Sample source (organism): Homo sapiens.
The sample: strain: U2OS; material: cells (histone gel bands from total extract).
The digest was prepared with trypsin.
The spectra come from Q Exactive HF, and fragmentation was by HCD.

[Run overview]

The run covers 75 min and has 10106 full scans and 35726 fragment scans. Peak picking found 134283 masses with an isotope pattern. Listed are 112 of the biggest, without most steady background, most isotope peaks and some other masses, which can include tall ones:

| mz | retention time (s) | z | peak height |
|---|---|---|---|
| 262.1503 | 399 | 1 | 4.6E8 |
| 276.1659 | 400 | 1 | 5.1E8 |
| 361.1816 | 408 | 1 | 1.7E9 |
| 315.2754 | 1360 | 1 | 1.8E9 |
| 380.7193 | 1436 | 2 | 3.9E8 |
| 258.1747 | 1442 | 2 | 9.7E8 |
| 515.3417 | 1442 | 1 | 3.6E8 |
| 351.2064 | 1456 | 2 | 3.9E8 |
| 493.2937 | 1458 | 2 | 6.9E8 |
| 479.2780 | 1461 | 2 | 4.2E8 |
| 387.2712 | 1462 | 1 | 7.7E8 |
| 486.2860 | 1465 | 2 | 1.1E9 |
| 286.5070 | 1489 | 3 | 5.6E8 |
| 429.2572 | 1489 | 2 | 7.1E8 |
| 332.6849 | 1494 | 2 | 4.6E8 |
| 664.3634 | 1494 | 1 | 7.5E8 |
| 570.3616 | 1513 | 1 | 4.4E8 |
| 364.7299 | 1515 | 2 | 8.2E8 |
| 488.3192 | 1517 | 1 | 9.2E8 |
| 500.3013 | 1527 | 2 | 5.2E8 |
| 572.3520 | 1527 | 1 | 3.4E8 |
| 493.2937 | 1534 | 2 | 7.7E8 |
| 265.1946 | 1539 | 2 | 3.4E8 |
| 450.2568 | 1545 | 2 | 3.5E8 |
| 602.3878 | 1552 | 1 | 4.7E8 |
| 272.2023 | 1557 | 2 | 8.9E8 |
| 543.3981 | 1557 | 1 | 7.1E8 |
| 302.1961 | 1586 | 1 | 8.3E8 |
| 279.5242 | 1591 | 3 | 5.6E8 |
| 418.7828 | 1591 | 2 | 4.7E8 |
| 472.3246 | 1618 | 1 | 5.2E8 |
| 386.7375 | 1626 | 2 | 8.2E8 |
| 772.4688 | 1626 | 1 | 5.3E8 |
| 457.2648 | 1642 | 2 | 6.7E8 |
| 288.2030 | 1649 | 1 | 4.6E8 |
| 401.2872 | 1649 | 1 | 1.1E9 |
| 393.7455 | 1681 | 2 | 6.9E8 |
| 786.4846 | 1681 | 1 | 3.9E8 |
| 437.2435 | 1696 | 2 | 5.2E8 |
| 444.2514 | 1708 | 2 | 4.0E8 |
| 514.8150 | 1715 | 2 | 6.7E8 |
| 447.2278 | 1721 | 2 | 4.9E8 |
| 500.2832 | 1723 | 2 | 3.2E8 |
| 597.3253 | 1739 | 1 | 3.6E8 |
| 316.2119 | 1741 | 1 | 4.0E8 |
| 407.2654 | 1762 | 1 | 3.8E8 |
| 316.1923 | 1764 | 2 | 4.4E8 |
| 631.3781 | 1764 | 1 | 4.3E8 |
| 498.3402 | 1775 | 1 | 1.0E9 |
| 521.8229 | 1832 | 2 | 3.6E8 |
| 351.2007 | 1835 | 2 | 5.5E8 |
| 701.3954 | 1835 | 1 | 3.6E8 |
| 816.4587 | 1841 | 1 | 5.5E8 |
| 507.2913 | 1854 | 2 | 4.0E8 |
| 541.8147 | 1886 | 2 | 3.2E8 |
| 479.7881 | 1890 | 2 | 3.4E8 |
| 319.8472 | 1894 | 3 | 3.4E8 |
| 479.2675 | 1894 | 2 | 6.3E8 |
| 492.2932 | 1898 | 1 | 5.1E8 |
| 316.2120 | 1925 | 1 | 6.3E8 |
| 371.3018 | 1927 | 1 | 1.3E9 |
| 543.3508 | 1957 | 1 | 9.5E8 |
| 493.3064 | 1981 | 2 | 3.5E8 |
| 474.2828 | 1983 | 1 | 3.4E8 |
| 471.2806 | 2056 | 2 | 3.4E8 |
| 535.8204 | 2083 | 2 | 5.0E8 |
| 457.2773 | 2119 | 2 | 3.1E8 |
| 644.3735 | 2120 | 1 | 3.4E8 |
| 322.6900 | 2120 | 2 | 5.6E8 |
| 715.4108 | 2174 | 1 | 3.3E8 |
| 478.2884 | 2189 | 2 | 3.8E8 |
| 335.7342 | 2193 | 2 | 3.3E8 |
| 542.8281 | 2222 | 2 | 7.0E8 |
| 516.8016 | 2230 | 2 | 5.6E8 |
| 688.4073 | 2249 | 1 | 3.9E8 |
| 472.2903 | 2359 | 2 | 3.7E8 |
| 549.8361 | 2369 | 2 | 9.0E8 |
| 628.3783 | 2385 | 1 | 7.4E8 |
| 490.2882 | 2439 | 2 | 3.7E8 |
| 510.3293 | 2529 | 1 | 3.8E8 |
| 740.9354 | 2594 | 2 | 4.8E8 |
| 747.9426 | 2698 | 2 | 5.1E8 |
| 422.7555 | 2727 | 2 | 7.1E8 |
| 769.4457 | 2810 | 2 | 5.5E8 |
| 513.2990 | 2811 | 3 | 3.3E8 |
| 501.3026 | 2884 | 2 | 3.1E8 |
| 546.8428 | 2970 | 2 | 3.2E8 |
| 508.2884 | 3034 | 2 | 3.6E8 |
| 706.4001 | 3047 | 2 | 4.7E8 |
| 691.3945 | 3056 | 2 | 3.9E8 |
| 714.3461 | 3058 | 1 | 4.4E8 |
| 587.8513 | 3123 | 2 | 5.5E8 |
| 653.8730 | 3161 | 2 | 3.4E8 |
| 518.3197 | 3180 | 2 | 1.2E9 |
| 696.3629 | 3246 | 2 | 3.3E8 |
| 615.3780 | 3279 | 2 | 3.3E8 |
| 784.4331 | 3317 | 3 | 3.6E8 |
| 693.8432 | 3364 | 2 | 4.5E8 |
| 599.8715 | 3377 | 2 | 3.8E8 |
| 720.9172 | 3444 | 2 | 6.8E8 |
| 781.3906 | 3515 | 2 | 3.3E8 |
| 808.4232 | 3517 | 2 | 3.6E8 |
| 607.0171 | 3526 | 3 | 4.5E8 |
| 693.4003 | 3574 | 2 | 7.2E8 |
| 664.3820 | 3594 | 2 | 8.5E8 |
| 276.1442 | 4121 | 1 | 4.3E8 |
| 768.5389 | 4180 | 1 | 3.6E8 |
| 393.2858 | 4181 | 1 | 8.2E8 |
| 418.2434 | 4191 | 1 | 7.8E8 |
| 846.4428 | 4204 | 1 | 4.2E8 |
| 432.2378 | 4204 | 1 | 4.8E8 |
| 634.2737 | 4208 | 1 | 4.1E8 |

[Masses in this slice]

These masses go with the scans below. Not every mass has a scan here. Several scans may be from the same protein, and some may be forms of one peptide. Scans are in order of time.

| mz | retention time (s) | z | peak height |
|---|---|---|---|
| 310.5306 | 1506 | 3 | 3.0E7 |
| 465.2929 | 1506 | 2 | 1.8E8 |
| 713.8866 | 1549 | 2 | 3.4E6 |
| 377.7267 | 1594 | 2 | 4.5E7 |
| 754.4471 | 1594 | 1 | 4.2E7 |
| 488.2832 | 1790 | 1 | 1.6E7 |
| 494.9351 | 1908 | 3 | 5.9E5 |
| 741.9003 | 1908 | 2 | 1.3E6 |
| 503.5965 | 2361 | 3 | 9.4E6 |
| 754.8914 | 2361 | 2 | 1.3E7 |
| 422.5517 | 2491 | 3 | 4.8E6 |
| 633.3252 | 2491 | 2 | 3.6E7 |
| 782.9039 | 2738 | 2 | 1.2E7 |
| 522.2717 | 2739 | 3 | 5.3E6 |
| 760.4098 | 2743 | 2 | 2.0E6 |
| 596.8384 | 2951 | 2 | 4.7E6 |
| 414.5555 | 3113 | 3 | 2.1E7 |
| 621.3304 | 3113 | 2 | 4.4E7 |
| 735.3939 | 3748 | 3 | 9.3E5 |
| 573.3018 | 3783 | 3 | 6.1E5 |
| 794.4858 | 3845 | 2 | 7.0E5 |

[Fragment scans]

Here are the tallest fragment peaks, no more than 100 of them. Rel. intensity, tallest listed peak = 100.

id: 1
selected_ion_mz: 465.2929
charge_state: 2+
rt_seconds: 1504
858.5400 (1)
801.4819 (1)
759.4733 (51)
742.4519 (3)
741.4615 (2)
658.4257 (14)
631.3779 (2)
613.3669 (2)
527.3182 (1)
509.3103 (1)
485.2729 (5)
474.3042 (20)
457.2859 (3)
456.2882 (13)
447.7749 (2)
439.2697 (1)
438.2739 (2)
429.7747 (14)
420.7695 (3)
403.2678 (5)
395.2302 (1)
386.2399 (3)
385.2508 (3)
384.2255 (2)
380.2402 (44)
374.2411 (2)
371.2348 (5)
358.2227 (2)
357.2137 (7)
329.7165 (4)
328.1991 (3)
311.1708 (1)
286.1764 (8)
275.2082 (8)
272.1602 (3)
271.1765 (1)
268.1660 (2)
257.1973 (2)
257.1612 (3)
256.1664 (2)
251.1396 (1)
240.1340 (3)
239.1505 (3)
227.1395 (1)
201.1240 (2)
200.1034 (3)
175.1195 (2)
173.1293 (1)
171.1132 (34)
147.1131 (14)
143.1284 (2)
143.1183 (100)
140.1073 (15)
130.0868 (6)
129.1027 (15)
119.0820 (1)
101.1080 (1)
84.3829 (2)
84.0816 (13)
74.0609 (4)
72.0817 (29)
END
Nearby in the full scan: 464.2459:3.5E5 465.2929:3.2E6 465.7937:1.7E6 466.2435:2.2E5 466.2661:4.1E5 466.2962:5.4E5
Ion assignments: 147.1131 [y1 +K] | 275.2082 [y2 +K] | 403.2678 [y3 +Q] | 474.3042 [y4 +A] | 658.4257 [y5 +K[Propionyl]] | 329.7165 [y5++] | 759.4733 [y6 +T] | 380.2402 [y6++] | 858.5400 [y7 +V] | 429.7747 [y7++] | 171.1132 [b2 +AV] | 272.1602 [b3 +T] | 527.3182 [b5 +K[Propionyl]A] | 129.1027 [y1-H2O] | 130.0868 [y1-NH3] | 257.1973 [y2-H2O] | 386.2399 [y3-NH3] | 741.4615 [y6-H2O] | 742.4519 [y6-NH3] | 371.2348 [y6-H2O++] | 420.7695 [y7-H2O++] | 438.2739 [b4-H2O] | 509.3103 [b5-H2O] | 143.1183 [a2] | 173.1293 [int. VT-CO] | 200.1034 [int. AQ] | 201.1240 [int. VT] | 256.1664 [int. K[Propionyl]A] | 257.1612 [int. QK] | 268.1660 [int. TK[Propionyl]-H2O] | 286.1764 [int. TK[Propionyl]] | 328.1991 [int. AQK] | 357.2137 [int. TK[Propionyl]A] | 384.2255 [int. K[Propionyl]AQ] | 485.2729 [int. TK[Propionyl]AQ] | 72.0817 [V immonium] | 74.0609 [T immonium] | 84.0816 [K-NH3 immonium] | 101.1080 [K immonium]
Interpretation: AVTK[Propionyl]AQKK [90%]
Source protein: Histone H2B type 1-D (H2BC5, P58876) (or a close relative)

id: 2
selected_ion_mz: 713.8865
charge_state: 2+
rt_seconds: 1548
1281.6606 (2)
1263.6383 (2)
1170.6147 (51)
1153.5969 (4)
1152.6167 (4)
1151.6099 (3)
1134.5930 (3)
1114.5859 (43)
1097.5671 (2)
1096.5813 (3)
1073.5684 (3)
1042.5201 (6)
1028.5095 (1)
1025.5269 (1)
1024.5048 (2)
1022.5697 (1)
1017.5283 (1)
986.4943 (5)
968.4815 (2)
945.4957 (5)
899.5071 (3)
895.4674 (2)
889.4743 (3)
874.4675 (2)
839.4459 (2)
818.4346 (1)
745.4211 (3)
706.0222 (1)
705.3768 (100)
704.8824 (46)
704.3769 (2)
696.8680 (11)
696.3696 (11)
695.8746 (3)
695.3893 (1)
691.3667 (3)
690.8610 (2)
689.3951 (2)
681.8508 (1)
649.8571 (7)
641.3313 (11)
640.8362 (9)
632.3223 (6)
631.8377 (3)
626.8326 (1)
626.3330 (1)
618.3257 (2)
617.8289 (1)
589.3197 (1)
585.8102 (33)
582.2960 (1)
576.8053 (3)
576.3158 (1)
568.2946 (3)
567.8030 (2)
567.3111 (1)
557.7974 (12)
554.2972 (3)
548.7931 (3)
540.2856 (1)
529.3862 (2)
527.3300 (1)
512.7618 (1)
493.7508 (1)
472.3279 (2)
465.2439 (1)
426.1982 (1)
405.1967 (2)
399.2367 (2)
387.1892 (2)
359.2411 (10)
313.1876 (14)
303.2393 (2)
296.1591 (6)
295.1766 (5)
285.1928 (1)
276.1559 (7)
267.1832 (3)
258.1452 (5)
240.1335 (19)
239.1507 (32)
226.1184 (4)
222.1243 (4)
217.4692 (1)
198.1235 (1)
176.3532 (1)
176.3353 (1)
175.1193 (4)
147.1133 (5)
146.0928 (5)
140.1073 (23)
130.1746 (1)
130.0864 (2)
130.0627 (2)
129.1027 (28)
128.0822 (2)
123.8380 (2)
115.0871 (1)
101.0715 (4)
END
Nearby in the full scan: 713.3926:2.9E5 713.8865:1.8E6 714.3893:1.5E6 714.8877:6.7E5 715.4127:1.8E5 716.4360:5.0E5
Ion assignments: 147.1133 [y1 +K] | 276.1559 [y2 +E] | 405.1967 [y3 +E] | 589.3197 [y4 +K[Propionyl]] | 745.4211 [y5 +R] | 874.4675 [y6 +E] | 945.4957 [y7 +A] | 1073.5684 [y8 +Q] | 1170.6147 [y9 +P] | 585.8102 [y9++] | 649.8571 [y10++ +K] | 1022.5697 [b8] | 1151.6099 [b9 +E] | 576.3158 [b9++] | 640.8362 [b10++ +E] | 129.1027 [y1-H2O] | 130.0864 [y1-NH3] | 258.1452 [y2-H2O] | 387.1892 [y3-H2O] | 1152.6167 [y9-H2O] | 1153.5969 [y9-NH3] | 576.8053 [y9-H2O++] | 1281.6606 [y10-NH3] | 641.3313 [y10-NH3++] | 239.1507 [b2-H2O] | 240.1335 [b2-NH3] | 465.2439 [b4-NH3] | 1134.5930 [b9-NH3] | 567.3111 [b9-H2O++] | 567.8030 [b9-NH3++] | 1263.6383 [b10-NH3] | 631.8377 [b10-H2O++] | 632.3223 [b10-NH3++] | 101.0715 [a1] | 704.8824 [precursor-H2O++] | 705.3768 [precursor-NH3++] | 198.1235 [int. PQ-CO] | 226.1184 [int. PQ] | 426.1982 [int. PQAE] | 582.2960 [int. PQAER]
Interpretation: QKPQAERK[Propionyl]EEK [55%] / QK[Propionyl]PQAERKEEK [35%]
Localization is not certain.
Source protein: Elongation factor 1-gamma (EEF1G, P26641)

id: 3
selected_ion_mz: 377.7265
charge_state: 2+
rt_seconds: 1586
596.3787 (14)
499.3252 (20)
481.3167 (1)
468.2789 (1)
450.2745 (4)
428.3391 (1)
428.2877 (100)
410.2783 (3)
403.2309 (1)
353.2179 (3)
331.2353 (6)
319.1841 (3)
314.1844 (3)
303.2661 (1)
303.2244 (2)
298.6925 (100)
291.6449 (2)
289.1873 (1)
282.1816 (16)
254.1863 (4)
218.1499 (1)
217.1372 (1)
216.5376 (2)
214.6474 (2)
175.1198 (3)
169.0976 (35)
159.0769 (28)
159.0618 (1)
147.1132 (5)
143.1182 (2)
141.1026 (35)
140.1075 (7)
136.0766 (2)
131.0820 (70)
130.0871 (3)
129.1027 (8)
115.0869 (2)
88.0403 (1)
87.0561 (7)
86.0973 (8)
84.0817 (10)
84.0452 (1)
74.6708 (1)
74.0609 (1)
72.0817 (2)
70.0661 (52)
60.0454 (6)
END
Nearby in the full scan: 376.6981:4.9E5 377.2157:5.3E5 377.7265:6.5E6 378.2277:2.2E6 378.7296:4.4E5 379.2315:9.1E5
Ion assignments: 147.1132 [y1 +K] | 331.2353 [y2 +K[Propionyl]] | 428.2877 [y3 +P] | 499.3252 [y4 +A] | 596.3787 [y5 +P] | 298.6925 [y5++] | 159.0769 [b2 +SA] | 129.1027 [y1-H2O] | 130.0871 [y1-NH3] | 410.2783 [y3-H2O] | 481.3167 [y4-H2O] | 60.0454 [a1] | 131.0820 [a2] | 141.1026 [int. AP-CO] | 169.0976 [int. AP] | 254.1863 [int. PK[Propionyl]-CO] | 282.1816 [int. PK[Propionyl]] | 353.2179 [int. APK[Propionyl]] | 450.2745 [int. PAPK[Propionyl]] | 70.0661 [P immonium] | 84.0817 [K-NH3 immonium]
Interpretation: SAPAPK[Propionyl]K [90%]
Source protein: Histone H2B type 1-D (H2BC5, P58876) (or a close relative)

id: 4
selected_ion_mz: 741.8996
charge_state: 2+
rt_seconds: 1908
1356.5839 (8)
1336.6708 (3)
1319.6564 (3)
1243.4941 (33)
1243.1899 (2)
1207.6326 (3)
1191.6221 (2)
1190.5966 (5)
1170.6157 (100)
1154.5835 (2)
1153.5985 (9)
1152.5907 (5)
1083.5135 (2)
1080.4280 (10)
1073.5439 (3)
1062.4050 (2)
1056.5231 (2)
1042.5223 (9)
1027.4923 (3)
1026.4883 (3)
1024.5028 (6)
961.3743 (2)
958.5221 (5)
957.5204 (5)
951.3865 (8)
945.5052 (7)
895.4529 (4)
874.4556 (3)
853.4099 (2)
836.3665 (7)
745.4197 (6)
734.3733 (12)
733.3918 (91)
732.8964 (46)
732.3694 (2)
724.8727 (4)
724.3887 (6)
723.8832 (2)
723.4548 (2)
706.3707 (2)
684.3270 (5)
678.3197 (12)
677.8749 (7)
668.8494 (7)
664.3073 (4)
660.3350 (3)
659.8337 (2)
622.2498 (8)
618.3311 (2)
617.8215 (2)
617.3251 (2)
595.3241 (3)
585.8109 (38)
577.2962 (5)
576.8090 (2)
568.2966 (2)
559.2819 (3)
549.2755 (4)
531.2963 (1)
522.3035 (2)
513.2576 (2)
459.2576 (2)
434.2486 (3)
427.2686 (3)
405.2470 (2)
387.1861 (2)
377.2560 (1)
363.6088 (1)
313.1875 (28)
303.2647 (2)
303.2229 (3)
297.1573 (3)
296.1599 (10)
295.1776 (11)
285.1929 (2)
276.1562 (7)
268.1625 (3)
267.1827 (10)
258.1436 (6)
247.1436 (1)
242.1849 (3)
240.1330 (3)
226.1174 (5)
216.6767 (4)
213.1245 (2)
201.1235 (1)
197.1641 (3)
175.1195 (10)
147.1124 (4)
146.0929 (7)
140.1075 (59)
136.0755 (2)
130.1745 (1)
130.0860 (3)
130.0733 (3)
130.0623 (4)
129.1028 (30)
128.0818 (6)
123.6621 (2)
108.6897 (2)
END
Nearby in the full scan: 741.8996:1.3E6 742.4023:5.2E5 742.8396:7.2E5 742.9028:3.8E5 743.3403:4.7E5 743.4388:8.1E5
Ion assignments: 147.1124 [y1 +K] | 276.1562 [y2 +E] | 745.4197 [y5 +RK[Propionyl]E] | 874.4556 [y6 +E] | 945.5052 [y7 +A] | 1073.5439 [y8 +Q] | 1170.6157 [y9 +P] | 585.8109 [y9++] | 677.8749 [y10++ +K[Propionyl]] | 313.1875 [b2 +QK[Propionyl]] | 1207.6326 [b9] | 1336.6708 [b10 +E] | 668.8494 [b10++] | 129.1028 [y1-H2O] | 130.0860 [y1-NH3] | 258.1436 [y2-H2O] | 387.1861 [y3-H2O] | 1056.5231 [y8-NH3] | 1152.5907 [y9-H2O] | 1153.5985 [y9-NH3] | 576.8090 [y9-H2O++] | 577.2962 [y9-NH3++] | 295.1776 [b2-H2O] | 296.1599 [b2-NH3] | 531.2963 [b8-NH3++] | 1190.5966 [b9-NH3] | 595.3241 [b9-H2O++] | 1319.6564 [b10-NH3] | 659.8337 [b10-H2O++] | 660.3350 [b10-NH3++] | 285.1929 [a2] | 732.8964 [precursor-H2O++] | 733.3918 [precursor-NH3++] | 226.1174 [int. PQ] | 297.1573 [int. PQA]
Interpretation: QK[Propionyl]PQAERK[Propionyl]EEK [90%]
Source protein: Elongation factor 1-gamma (EEF1G, P26641)

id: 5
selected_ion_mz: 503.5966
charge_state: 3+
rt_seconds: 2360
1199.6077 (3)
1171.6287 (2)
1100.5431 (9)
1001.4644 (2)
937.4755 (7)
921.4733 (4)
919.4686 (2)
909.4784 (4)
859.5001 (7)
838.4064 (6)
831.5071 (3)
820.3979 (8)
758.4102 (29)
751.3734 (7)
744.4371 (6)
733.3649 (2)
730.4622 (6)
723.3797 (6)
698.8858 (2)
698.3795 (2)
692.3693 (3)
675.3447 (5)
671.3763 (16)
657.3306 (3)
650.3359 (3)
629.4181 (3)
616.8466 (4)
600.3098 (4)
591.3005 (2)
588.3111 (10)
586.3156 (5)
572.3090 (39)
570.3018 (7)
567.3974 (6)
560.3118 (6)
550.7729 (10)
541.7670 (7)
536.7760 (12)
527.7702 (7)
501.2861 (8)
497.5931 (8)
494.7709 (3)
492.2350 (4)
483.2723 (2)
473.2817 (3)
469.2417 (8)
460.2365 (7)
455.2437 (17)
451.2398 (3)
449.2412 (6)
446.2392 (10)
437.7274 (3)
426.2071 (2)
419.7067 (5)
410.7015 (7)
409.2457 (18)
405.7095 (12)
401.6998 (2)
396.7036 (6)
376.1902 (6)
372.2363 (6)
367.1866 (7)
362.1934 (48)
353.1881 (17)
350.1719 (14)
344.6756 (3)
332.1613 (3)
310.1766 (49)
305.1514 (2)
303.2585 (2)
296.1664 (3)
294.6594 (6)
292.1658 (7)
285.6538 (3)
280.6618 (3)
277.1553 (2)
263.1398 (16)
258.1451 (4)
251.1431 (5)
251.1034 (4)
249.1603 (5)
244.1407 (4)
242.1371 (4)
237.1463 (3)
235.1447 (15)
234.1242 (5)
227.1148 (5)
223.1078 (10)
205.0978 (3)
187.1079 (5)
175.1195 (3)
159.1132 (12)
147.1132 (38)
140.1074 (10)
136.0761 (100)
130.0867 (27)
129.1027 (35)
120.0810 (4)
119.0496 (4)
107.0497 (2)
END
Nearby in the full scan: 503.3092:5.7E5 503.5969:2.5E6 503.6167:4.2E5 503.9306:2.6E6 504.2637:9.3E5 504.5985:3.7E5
Ion assignments: 147.1132 [y1 +K] | 310.1766 [y2 +Y] | 409.2457 [y3 +V] | 572.3090 [y4 +Y] | 671.3763 [y5 +V] | 758.4102 [y6 +S] | 921.4733 [y7 +Y] | 244.1407 [b2 +SR] | 372.2363 [b3 +K] | 251.1431 [b4++ +E] | 588.3111 [b5 +S] | 294.6594 [b5++] | 751.3734 [b6 +Y] | 376.1902 [b6++] | 838.4064 [b7 +S] | 419.7067 [b7++] | 937.4755 [b8 +V] | 469.2417 [b8++] | 1100.5431 [b9 +Y] | 550.7729 [b9++] | 1199.6077 [b10 +V] | 600.3098 [b10++] | 129.1027 [y1-H2O] | 130.0867 [y1-NH3] | 292.1658 [y2-H2O] | 227.1148 [b2-NH3] | 483.2723 [b4-H2O] | 242.1371 [b4-H2O++] | 570.3018 [b5-H2O] | 285.6538 [b5-H2O++] | 733.3649 [b6-H2O] | 367.1866 [b6-H2O++] | 820.3979 [b7-H2O] | 410.7015 [b7-H2O++] | 919.4686 [b8-H2O] | 460.2365 [b8-H2O++] | 541.7670 [b9-H2O++] | 591.3005 [b10-H2O++] | 560.3118 [a5] | 723.3797 [a6] | 909.4784 [a8] | 497.5931 [precursor-H2O+++] | 159.1132 [int. SV-CO] | 187.1079 [int. SV] | 223.1078 [int. SY-CO] | 235.1447 [int. VY-CO] | 251.1034 [int. SY] | 258.1451 [int. KE] | 263.1398 [int. VY] | 332.1613 [int. YSV-H2O] | 350.1719 [int. YSV] | 449.2412 [int. SVYV] | 136.0761 [Y immonium]
Interpretation: SRKESYSVYVYK [99%]
Source protein: Histone H2B type 1-D (H2BC5, P58876) (or a close relative)

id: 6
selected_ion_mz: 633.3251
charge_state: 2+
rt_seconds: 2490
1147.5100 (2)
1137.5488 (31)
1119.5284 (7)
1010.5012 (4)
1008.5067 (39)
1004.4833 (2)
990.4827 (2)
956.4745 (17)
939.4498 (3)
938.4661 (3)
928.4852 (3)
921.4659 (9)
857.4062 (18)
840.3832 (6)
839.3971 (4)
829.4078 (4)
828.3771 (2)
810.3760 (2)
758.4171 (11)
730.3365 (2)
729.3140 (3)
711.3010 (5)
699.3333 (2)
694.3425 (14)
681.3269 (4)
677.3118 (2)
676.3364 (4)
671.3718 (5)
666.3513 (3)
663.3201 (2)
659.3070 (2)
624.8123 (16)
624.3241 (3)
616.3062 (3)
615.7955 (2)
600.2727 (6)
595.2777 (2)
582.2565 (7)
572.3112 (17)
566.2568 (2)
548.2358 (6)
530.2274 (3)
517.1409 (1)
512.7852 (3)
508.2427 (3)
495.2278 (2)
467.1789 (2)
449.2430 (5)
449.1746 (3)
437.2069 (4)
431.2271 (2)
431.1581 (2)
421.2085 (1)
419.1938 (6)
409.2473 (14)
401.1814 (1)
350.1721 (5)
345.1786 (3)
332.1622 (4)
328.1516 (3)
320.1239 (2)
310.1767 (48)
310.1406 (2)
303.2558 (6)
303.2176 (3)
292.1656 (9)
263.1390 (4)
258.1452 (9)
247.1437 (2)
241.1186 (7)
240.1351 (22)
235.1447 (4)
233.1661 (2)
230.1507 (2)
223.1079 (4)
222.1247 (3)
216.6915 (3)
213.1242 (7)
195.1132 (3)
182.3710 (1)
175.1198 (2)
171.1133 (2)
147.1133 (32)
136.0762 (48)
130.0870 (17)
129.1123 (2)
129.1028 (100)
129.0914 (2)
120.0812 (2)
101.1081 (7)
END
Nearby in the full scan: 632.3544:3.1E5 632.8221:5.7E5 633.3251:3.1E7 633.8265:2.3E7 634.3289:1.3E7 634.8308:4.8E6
Against scan 5, this peptide measures about 243.13 Da lighter. Recurring here: scan 5's y1, y2, y3, y4, y5, y6 and y7. Moved by the same mass: scan 5's b5 to 345.1786 (b3 here), b6 to 508.2427 (b4 here), b7 to 595.2777 (b5 here), b8 to 694.3425 (b6 here), b9 to 857.4062 (b7 here).
Ion assignments: 147.1133 [y1 +K] | 310.1767 [y2 +Y] | 409.2473 [y3 +V] | 572.3112 [y4 +Y] | 671.3718 [y5 +V] | 758.4171 [y6 +S] | 921.4659 [y7 +Y] | 1008.5067 [y8 +S] | 1137.5488 [y9 +E] | 258.1452 [b2 +KE] | 345.1786 [b3 +S] | 508.2427 [b4 +Y] | 595.2777 [b5 +S] | 694.3425 [b6 +V] | 857.4062 [b7 +Y] | 956.4745 [b8 +V] | 1119.5284 [b9 +Y] | 129.1028 [y1-H2O] | 130.0870 [y1-NH3] | 292.1656 [y2-H2O] | 990.4827 [y8-H2O] | 240.1351 [b2-H2O] | 241.1186 [b2-NH3] | 328.1516 [b3-NH3] | 676.3364 [b6-H2O] | 677.3118 [b6-NH3] | 839.3971 [b7-H2O] | 840.3832 [b7-NH3] | 938.4661 [b8-H2O] | 939.4498 [b8-NH3] | 101.1081 [a1] | 230.1507 [a2] | 666.3513 [a6] | 829.4078 [a7] | 928.4852 [a8] | 624.3241 [precursor-H2O++] | 624.8123 [precursor-NH3++] | 235.1447 [int. VY-CO] | 263.1390 [int. VY] | 332.1622 [int. YSV-H2O] | 350.1721 [int. YSV] | 437.2069 [int. SYSV] | 449.2430 [int. SVYV] | 467.1789 [int. ESYS] | 136.0762 [Y immonium]
Interpretation: KESYSVYVYK [99%]
Source protein: Histone H2B type 1-D (H2BC5, P58876) (or a close relative)

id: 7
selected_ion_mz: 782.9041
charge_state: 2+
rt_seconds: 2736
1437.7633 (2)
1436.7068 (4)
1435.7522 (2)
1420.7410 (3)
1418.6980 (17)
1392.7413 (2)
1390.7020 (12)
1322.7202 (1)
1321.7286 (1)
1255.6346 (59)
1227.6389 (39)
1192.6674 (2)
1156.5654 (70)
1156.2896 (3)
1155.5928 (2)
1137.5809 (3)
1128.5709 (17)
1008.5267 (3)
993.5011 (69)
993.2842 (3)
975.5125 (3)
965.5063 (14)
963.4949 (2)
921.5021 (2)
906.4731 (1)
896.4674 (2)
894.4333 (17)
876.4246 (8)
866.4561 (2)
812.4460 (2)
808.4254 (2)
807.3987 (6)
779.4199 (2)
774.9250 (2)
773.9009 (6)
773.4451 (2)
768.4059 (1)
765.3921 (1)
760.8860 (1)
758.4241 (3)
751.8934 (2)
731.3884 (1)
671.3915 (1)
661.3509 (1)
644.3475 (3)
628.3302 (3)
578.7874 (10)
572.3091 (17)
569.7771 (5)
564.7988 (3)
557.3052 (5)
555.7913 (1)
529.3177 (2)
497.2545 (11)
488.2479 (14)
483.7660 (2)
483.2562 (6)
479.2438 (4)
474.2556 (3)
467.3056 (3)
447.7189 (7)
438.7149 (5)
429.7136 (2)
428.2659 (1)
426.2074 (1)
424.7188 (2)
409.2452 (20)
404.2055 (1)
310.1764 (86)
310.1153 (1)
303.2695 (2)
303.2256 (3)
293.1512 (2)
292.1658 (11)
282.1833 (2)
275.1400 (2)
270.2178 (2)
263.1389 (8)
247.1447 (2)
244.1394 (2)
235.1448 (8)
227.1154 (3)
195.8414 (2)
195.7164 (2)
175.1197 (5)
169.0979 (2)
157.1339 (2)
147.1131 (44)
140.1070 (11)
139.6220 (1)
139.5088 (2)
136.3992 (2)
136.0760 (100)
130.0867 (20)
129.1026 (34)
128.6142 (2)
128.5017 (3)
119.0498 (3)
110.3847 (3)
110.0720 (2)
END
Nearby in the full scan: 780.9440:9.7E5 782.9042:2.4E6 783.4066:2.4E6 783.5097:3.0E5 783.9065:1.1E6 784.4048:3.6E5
Against scan 5, this peptide measures about 56.03 Da heavier. Shared peaks include that scan's b2, y1, y2, y3 and y4. Shifted by that mass, divided by the ion's charge: scan 5's b3 to 428.2659, b6 to 807.3987, b6++ to 404.2055, b7 to 894.4333, b7++ to 447.7189.
Ion assignments: 147.1131 [y1 +K] | 310.1764 [y2 +Y] | 409.2452 [y3 +V] | 572.3091 [y4 +Y] | 244.1394 [b2 +SR] | 428.2659 [b3 +K[Propionyl]] | 557.3052 [b4 +E] | 807.3987 [b6 +SY] | 404.2055 [b6++] | 894.4333 [b7 +S] | 447.7189 [b7++] | 993.5011 [b8 +V] | 497.2545 [b8++] | 1156.5654 [b9 +Y] | 578.7874 [b9++] | 1255.6346 [b10 +V] | 1418.6980 [b11 +Y] | 129.1026 [y1-H2O] | 130.0867 [y1-NH3] | 292.1658 [y2-H2O] | 293.1512 [y2-NH3] | 227.1154 [b2-NH3] | 876.4246 [b7-H2O] | 438.7149 [b7-H2O++] | 488.2479 [b8-H2O++] | 569.7771 [b9-H2O++] | 965.5063 [a8] | 1128.5709 [a9] | 1227.6389 [a10] | 1390.7020 [a11] | 773.9009 [precursor-H2O++] | 235.1448 [int. VY-CO] | 263.1389 [int. VY] | 136.0760 [Y immonium]
Interpretation: SRK[Propionyl]ESYSVYVYK [90%]
Source protein: Histone H2B type 1-D (H2BC5, P58876) (or a close relative)

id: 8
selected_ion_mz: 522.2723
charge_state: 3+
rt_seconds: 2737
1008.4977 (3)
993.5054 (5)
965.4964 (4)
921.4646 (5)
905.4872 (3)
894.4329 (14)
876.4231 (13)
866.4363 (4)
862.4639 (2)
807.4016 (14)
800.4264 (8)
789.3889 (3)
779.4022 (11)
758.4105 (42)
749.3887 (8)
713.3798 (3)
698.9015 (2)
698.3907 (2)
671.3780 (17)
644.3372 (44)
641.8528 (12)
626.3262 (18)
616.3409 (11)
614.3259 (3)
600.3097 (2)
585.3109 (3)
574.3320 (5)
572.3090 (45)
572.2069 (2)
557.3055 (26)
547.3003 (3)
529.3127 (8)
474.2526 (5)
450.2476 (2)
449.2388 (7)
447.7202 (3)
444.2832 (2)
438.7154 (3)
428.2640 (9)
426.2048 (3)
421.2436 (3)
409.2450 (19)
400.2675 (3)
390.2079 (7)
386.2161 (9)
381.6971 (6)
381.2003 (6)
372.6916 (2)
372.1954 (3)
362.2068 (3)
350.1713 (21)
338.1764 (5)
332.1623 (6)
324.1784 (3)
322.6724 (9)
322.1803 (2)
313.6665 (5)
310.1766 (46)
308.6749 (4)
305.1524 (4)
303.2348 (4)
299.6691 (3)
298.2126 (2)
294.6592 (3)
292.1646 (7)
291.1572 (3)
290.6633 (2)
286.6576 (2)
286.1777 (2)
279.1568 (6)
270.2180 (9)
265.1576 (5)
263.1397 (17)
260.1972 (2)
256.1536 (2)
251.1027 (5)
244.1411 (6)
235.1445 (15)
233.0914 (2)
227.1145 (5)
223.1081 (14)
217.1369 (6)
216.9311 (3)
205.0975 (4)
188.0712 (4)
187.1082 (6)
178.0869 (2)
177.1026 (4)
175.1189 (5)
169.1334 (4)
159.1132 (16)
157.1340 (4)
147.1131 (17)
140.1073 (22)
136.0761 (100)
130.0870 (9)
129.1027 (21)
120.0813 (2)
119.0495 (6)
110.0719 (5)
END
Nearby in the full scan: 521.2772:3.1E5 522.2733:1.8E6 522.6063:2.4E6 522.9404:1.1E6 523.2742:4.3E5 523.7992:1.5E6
The same neutral mass as scan 7, at another charge and at about the same time. Shared peaks include scan 7's b6, b7, b7++, b8, y1, y2, y3 and y4.
Ion assignments: 147.1131 [y1 +K] | 310.1766 [y2 +Y] | 409.2450 [y3 +V] | 572.3090 [y4 +Y] | 286.6576 [y4++] | 671.3780 [y5 +V] | 758.4105 [y6 +S] | 1008.4977 [y8 +SY] | 244.1411 [b2 +SR] | 428.2640 [b3 +K[Propionyl]] | 557.3055 [b4 +E] | 279.1568 [b4++] | 644.3372 [b5 +S] | 322.6724 [b5++] | 807.4016 [b6 +Y] | 894.4329 [b7 +S] | 447.7202 [b7++] | 993.5054 [b8 +V] | 129.1027 [y1-H2O] | 130.0870 [y1-NH3] | 292.1646 [y2-H2O] | 227.1145 [b2-NH3] | 626.3262 [b5-H2O] | 313.6665 [b5-H2O++] | 789.3889 [b6-H2O] | 876.4231 [b7-H2O] | 438.7154 [b7-H2O++] | 400.2675 [a3] | 529.3127 [a4] | 616.3409 [a5] | 779.4022 [a6] | 866.4363 [a7] | 159.1132 [int. SV-CO] | 187.1082 [int. SV] | 223.1081 [int. SY-CO] | 233.0914 [int. SY-H2O] | 235.1445 [int. VY-CO] | 251.1027 [int. SY] | 263.1397 [int. VY] | 332.1623 [int. YSV-H2O] | 350.1713 [int. YSV] | 362.2068 [int. VYV] | 426.2048 [int. YVY] | 449.2388 [int. SVYV] | 136.0761 [Y immonium]
Interpretation: SRK[Propionyl]ESYSVYVYK [90%]
Source protein: Histone H2B type 1-D (H2BC5, P58876) (or a close relative)

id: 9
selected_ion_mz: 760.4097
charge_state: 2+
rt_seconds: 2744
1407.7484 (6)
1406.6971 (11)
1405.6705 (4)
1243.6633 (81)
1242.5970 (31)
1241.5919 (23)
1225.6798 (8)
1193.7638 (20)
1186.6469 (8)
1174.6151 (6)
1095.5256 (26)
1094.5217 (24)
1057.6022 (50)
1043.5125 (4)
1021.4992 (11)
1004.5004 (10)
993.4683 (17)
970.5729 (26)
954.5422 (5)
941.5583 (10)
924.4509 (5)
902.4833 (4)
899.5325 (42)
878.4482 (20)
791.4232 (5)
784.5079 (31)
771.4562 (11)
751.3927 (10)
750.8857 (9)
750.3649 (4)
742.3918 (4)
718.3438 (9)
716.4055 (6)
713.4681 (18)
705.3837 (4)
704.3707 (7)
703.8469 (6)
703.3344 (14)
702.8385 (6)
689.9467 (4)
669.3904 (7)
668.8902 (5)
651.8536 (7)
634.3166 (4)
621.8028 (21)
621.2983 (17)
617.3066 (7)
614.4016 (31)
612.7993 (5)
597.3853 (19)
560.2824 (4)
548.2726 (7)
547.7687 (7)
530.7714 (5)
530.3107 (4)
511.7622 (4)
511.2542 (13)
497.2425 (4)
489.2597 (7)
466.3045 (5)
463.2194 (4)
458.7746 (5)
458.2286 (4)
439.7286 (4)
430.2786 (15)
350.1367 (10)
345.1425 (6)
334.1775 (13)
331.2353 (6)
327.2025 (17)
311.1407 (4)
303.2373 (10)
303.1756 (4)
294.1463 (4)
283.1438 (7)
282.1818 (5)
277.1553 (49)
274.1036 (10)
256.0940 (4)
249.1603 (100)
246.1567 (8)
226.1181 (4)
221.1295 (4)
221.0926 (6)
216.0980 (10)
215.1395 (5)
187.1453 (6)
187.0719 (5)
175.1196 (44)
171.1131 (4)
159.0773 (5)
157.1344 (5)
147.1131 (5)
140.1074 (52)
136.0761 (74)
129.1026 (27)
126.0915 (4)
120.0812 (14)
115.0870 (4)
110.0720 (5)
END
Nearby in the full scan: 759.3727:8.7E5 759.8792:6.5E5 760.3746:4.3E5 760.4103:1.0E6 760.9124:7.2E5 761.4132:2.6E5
Ion assignments: 175.1196 [y1 +R] | 246.1567 [y2 +A] | 430.2786 [y3 +K[Propionyl]] | 614.4016 [y4 +K[Propionyl]] | 713.4681 [y5 +V] | 784.5079 [y6 +A] | 899.5325 [y7 +D] | 970.5729 [y8 +A] | 1057.6022 [y9 +S] | 1186.6469 [y10 +E] | 1243.6633 [y11 +G] | 277.1553 [b2 +IY] | 334.1775 [b3 +G] | 463.2194 [b4 +E] | 249.1603 [a2] | 159.0773 [int. SA] | 171.1131 [int. AV] | 187.0719 [int. GE] | 221.0926 [int. YG] | 256.0940 [int. GES-H2O] | 274.1036 [int. GES] | 345.1425 [int. GESA] | 350.1367 [int. YGE] | 136.0761 [Y immonium]
Interpretation: IYGESADAVK[Propionyl]K[Propionyl]AR [90%]
Source protein: RNA-binding protein FXR1 (FXR1, P51114)

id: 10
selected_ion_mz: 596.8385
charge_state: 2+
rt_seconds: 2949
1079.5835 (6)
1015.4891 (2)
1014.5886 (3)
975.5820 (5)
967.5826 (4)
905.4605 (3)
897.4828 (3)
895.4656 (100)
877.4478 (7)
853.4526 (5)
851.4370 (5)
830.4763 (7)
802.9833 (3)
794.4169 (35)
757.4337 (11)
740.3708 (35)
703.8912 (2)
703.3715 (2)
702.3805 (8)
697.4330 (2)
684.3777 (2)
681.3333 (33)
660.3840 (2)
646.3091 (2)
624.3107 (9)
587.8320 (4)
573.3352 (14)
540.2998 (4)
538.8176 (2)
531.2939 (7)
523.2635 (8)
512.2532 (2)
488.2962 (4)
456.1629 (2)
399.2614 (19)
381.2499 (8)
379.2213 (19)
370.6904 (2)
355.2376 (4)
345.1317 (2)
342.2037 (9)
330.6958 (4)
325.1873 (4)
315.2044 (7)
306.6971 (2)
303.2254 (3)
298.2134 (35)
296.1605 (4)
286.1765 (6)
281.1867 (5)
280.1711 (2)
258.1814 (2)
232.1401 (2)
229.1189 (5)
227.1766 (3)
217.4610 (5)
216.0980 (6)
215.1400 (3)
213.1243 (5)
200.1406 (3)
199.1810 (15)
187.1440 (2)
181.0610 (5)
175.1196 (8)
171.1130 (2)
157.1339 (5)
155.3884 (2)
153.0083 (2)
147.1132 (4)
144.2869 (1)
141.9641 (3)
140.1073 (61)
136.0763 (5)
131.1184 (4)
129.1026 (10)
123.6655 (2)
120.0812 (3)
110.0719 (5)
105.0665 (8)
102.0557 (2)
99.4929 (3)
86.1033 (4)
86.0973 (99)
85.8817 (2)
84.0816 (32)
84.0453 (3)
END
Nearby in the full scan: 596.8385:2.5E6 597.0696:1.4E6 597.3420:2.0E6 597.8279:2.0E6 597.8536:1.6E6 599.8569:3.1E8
Ion assignments: 175.1196 [y1 +R] | 232.1401 [y2 +G] | 523.2635 [y5 +GSF] | 624.3107 [y6 +T] | 681.3333 [y7 +G] | 794.4169 [y8 +L] | 895.4656 [y9 +T] | 1079.5835 [y10 +K[Propionyl]] | 540.2998 [y10++] | 298.2134 [b2 +IK[Propionyl]] | 399.2614 [b3 +T] | 877.4478 [y9-H2O] | 531.2939 [y10-H2O++] | 281.1867 [b2-NH3] | 381.2499 [b3-H2O] | 587.8320 [precursor-H2O++] | 171.1130 [int. LG] | 187.1440 [int. TL-CO] | 215.1400 [int. TL] | 216.0980 [int. GTG] | 258.1814 [int. K[Propionyl]T-CO] | 286.1765 [int. K[Propionyl]T] | 86.0973 [L/I immonium] | 120.0812 [F immonium]
Interpretation: IK[Propionyl]TLGTGSFGR [90%]
Source protein: cAMP-dependent protein kinase catalytic subunit alpha (PRKACA, P17612)

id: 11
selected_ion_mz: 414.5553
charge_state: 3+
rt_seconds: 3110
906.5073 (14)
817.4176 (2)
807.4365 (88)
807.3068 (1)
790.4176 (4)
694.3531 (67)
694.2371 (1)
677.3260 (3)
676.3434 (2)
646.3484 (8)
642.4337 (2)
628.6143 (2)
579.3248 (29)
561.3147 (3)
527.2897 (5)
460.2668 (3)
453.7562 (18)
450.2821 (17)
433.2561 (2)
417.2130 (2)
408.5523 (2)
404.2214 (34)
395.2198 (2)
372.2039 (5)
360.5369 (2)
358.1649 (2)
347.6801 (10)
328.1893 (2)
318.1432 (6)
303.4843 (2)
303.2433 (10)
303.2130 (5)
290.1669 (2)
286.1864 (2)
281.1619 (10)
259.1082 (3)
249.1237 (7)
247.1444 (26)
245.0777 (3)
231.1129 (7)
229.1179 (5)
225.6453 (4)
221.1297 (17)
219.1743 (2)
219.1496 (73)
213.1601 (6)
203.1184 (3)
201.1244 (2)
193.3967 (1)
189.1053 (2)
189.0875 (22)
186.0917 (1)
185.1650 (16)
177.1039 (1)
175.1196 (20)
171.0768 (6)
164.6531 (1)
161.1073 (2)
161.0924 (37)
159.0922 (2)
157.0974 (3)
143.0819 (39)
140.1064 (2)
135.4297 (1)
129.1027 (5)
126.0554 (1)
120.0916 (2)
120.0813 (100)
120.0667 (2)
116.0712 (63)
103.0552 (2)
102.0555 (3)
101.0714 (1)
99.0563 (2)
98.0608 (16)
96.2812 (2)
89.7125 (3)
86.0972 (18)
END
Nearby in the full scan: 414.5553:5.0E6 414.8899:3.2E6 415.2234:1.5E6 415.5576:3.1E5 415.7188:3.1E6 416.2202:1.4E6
Ion assignments: 175.1196 [y1 +R] | 303.2130 [y2 +K] | 450.2821 [y3 +F] | 225.6453 [y3++] | 579.3248 [y4 +E] | 290.1669 [y4++] | 694.3531 [y5 +D] | 347.6801 [y5++] | 807.4365 [y6 +L] | 404.2214 [y6++] | 906.5073 [y7 +V] | 453.7562 [y7++] | 527.2897 [y8++ +F] | 189.0875 [b2 +ST] | 286.1864 [y2-NH3] | 433.2561 [y3-NH3] | 561.3147 [y4-H2O] | 281.1619 [y4-H2O++] | 676.3434 [y5-H2O] | 677.3260 [y5-NH3] | 790.4176 [y6-NH3] | 395.2198 [y6-H2O++] | 171.0768 [b2-H2O] | 318.1432 [b3-H2O] | 417.2130 [b4-H2O] | 161.0924 [a2] | 408.5523 [precursor-H2O+++] | 185.1650 [int. VL-CO] | 201.1244 [int. LD-CO] | 213.1601 [int. VL] | 219.1496 [int. FV-CO] | 221.1297 [int. TF-CO] | 229.1179 [int. LD] | 231.1129 [int. TF-H2O] | 245.0777 [int. DE] | 247.1444 [int. FV] | 249.1237 [int. TF] | 328.1893 [int. VLD] | 86.0972 [L/I immonium] | 102.0555 [E immonium] | 120.0813 [F immonium]
Interpretation: STFVLDEFKR [99%]
Source protein: Elongation factor 1-gamma (EEF1G, P26641)

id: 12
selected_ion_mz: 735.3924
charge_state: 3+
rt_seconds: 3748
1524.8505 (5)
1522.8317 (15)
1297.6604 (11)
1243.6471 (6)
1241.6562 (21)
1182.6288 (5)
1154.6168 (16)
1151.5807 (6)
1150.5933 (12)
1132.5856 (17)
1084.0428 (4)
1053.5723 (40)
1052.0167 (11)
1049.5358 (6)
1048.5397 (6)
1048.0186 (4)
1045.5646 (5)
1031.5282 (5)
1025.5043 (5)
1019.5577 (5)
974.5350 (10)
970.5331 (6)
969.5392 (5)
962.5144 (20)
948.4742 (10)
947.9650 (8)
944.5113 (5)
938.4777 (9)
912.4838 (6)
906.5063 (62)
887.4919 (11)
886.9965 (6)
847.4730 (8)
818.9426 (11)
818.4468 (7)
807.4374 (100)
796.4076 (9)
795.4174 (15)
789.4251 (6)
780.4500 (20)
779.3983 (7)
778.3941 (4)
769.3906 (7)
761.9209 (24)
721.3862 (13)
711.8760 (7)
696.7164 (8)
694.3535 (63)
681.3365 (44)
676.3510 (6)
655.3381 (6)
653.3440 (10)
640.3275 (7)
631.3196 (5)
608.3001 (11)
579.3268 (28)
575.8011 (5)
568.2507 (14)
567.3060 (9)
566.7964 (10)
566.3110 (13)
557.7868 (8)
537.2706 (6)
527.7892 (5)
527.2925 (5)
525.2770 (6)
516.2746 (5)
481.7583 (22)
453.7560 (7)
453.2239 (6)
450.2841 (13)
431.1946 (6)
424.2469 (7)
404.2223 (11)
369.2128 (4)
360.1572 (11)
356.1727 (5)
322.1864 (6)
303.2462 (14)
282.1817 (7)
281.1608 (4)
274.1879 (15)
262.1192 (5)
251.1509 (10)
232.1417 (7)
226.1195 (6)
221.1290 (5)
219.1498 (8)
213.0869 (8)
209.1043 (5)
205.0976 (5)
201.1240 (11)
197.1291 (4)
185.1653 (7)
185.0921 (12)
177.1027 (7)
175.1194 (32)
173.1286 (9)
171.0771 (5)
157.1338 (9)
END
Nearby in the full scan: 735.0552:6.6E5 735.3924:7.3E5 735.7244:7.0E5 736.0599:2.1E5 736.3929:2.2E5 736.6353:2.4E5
Ion assignments: 175.1194 [y1 +R] | 450.2841 [y3 +FK] | 579.3268 [y4 +E] | 694.3535 [y5 +D] | 807.4374 [y6 +L] | 404.2223 [y6++] | 906.5063 [y7 +V] | 453.7560 [y7++] | 1053.5723 [y8 +F] | 527.2925 [y8++] | 1154.6168 [y9 +T] | 1241.6562 [y10 +S] | 1522.8317 [y12 +PK[Propionyl]] | 761.9209 [y12++] | 886.9965 [y14++ +HL] | 696.7164 [y17+++ +PFA] | 213.0869 [b2 +DP] | 360.1572 [b3 +F] | 431.1946 [b4 +A] | 568.2507 [b5 +H] | 681.3365 [b6 +L] | 778.3941 [b7 +P] | 962.5144 [b8 +K[Propionyl]] | 481.7583 [b8++] | 1049.5358 [b9 +S] | 525.2770 [b9++] | 1150.5933 [b10 +T] | 575.8011 [b10++] | 1297.6604 [b11 +F] | 281.1608 [y4-H2O++] | 676.3510 [y5-H2O] | 789.4251 [y6-H2O] | 944.5113 [b8-H2O] | 1031.5282 [b9-H2O] | 516.2746 [b9-H2O++] | 1132.5856 [b10-H2O] | 566.7964 [b10-H2O++] | 640.3275 [b11-H2O++] | 185.0921 [a2] | 653.3440 [a6] | 209.1043 [int. AH] | 251.1509 [int. HL] | 282.1817 [int. PK[Propionyl]] | 322.1864 [int. AHL] | 356.1727 [int. FAH] | 369.2128 [int. PK[Propionyl]S] | 453.2239 [int. PFAH] | 566.3110 [int. PFAHL] | 527.7892 [y8++ 13C] | 779.3983 [b7 13C] | 887.4919 [y14++ 13C]
Interpretation: DPFAHLPK[Propionyl]STFVLDEFKR isolated at M+1 [90%]
Source protein: Elongation factor 1-gamma (EEF1G, P26641)

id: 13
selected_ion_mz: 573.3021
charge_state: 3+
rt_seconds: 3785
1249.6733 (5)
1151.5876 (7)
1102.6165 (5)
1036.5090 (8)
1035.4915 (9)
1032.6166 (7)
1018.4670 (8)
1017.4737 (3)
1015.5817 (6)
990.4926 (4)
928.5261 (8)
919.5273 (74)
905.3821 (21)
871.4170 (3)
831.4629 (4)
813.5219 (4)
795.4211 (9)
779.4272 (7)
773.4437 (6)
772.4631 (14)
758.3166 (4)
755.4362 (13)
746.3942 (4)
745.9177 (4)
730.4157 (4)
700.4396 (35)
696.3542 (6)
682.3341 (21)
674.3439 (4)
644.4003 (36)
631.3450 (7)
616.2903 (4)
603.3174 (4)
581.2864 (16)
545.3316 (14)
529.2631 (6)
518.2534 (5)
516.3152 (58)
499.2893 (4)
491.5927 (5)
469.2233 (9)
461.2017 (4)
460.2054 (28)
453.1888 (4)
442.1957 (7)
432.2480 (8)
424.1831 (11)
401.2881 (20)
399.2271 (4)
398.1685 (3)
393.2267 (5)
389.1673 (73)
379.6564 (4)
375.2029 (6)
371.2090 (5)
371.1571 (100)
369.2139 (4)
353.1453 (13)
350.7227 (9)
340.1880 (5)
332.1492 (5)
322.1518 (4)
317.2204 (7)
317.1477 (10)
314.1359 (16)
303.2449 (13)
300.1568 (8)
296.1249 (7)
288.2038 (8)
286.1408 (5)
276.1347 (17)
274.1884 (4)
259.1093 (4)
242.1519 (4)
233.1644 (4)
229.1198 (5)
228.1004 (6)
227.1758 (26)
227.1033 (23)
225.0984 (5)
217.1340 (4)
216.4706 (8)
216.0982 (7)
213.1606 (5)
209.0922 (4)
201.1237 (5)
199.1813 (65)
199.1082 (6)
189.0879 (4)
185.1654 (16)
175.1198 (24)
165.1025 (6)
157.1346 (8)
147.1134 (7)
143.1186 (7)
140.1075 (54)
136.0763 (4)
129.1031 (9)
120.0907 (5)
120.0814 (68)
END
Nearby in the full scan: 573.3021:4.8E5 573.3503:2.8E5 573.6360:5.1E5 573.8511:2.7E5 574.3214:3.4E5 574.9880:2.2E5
Ion assignments: 175.1198 [y1 +R] | 288.2038 [y2 +L] | 401.2881 [y3 +L] | 516.3152 [y4 +D] | 700.4396 [y5 +K[Propionyl]] | 350.7227 [y5++] | 813.5219 [y6 +L] | 1015.5817 [y8 +SD] | 1102.6165 [y9 +S] | 1249.6733 [y10 +F] | 469.2233 [b4] | 616.2903 [b5 +F] | 905.3821 [b8 +SSD] | 1018.4670 [b9 +L] | 499.2893 [y4-NH3] | 217.1340 [a2] | 322.1518 [int. PSH] | 120.0814 [F immonium]
Interpretation: FPSHFSSDLK[Propionyl]DLLR [90%]
Source protein: cAMP-dependent protein kinase catalytic subunit alpha (PRKACA, P17612) (or a close relative)

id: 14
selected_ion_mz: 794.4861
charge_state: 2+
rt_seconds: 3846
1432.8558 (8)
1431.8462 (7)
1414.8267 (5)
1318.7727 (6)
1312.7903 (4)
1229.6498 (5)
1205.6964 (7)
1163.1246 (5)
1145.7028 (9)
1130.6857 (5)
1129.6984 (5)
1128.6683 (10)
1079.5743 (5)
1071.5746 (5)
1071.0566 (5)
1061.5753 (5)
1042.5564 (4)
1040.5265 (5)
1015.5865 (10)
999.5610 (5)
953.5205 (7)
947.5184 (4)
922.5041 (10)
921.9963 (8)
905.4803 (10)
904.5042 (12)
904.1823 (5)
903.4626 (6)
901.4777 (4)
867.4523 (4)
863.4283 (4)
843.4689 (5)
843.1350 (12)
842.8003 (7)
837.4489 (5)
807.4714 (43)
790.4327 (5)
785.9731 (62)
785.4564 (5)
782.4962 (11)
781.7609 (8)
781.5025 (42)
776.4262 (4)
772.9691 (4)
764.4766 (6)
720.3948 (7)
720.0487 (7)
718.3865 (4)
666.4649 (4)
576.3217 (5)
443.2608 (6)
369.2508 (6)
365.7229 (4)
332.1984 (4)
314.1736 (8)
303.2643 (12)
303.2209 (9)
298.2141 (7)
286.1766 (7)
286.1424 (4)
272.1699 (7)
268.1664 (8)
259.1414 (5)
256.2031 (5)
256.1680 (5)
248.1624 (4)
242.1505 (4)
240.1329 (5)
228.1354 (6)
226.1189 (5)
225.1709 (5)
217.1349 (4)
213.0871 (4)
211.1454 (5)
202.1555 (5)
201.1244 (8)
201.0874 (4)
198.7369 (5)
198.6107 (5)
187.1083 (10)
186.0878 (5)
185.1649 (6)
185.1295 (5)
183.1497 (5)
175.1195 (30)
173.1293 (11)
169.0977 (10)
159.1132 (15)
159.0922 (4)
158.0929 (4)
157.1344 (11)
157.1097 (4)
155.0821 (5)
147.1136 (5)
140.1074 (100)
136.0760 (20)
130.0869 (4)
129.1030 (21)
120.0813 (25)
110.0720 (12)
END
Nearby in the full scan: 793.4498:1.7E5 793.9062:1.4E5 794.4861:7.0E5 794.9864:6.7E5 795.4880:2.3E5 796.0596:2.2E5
Ion assignments: 175.1195 [y1 +R] | 807.4714 [y6] | 922.5041 [y7 +D] | 1205.6964 [y10 +GLL] | 1318.7727 [y11 +L] | 1431.8462 [y12 +I] | 666.4649 [b6] | 781.5025 [b7 +D] | 1015.5865 [b9 +AY] | 1128.6683 [b10 +L] | 1312.7903 [b11 +K[Propionyl]] | 157.1097 [y1-H2O] | 158.0929 [y1-NH3] | 259.1414 [y2-NH3] | 443.2608 [y3-NH3] | 790.4327 [y6-NH3] | 904.5042 [y7-H2O] | 905.4803 [y7-NH3] | 1414.8267 [y12-NH3] | 764.4766 [b7-NH3] | 785.9731 [precursor-NH3++] | 136.0760 [Y immonium] | 1432.8558 [y12 13C]
Interpretation: RILGLLDAYLK[Propionyl]TR [90%]
Source protein: Elongation factor 1-gamma (EEF1G, P26641)

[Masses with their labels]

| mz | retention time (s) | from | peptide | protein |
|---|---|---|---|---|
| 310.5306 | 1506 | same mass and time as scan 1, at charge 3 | AVTK[Propionyl]AQKK | H2BC5 (or a close relative) |
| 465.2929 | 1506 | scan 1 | AVTK[Propionyl]AQKK | H2BC5 (or a close relative) |
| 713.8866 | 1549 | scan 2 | QKPQAERK[Propionyl]EEK (site uncertain) | EEF1G |
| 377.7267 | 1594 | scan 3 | SAPAPK[Propionyl]K | H2BC5 (or a close relative) |
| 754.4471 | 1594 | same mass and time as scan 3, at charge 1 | SAPAPK[Propionyl]K | H2BC5 (or a close relative) |
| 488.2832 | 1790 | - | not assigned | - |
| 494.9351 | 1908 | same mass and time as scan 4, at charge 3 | QK[Propionyl]PQAERK[Propionyl]EEK | EEF1G |
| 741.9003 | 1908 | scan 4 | QK[Propionyl]PQAERK[Propionyl]EEK | EEF1G |
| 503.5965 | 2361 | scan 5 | SRKESYSVYVYK | H2BC5 (or a close relative) |
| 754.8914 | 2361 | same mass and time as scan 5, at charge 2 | SRKESYSVYVYK | H2BC5 (or a close relative) |
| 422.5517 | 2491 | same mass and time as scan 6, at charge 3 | KESYSVYVYK | H2BC5 (or a close relative) |
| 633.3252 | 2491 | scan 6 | KESYSVYVYK | H2BC5 (or a close relative) |
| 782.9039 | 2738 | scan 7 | SRK[Propionyl]ESYSVYVYK | H2BC5 (or a close relative) |
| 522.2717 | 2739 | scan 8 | SRK[Propionyl]ESYSVYVYK | H2BC5 (or a close relative) |
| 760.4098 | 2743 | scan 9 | IYGESADAVK[Propionyl]K[Propionyl]AR | FXR1 |
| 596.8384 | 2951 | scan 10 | IK[Propionyl]TLGTGSFGR | PRKACA |
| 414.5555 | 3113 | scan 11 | STFVLDEFKR | EEF1G |
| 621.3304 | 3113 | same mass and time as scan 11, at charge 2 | STFVLDEFKR | EEF1G |
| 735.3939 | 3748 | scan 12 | DPFAHLPK[Propionyl]STFVLDEFKR isolated at M+1 | EEF1G |
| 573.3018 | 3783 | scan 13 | FPSHFSSDLK[Propionyl]DLLR | PRKACA (or a close relative) |
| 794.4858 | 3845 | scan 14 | RILGLLDAYLK[Propionyl]TR | EEF1G |

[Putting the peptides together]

- Scans 1, 3, 5, 6, 7 and 8: 4 peptides of Histone H2B type 1-D (H2BC5, P58876). These scans cover residues 7-13, 18-25 and 33-44 of its 126 residues. Each could also come from a close relative.
- Scans 2, 4, 11, 12 and 14: 4 peptides of Elongation factor 1-gamma (EEF1G, P26641). These scans cover residues 137-149, 242-252 and 278-295 of its 437 residues.
- Scans 10 and 13: 2 peptides of cAMP-dependent protein kinase catalytic subunit alpha (PRKACA, P17612). These scans cover residues 47-57 and 258-271 of its 351 residues. 1 of the peptides could also come from a close relative.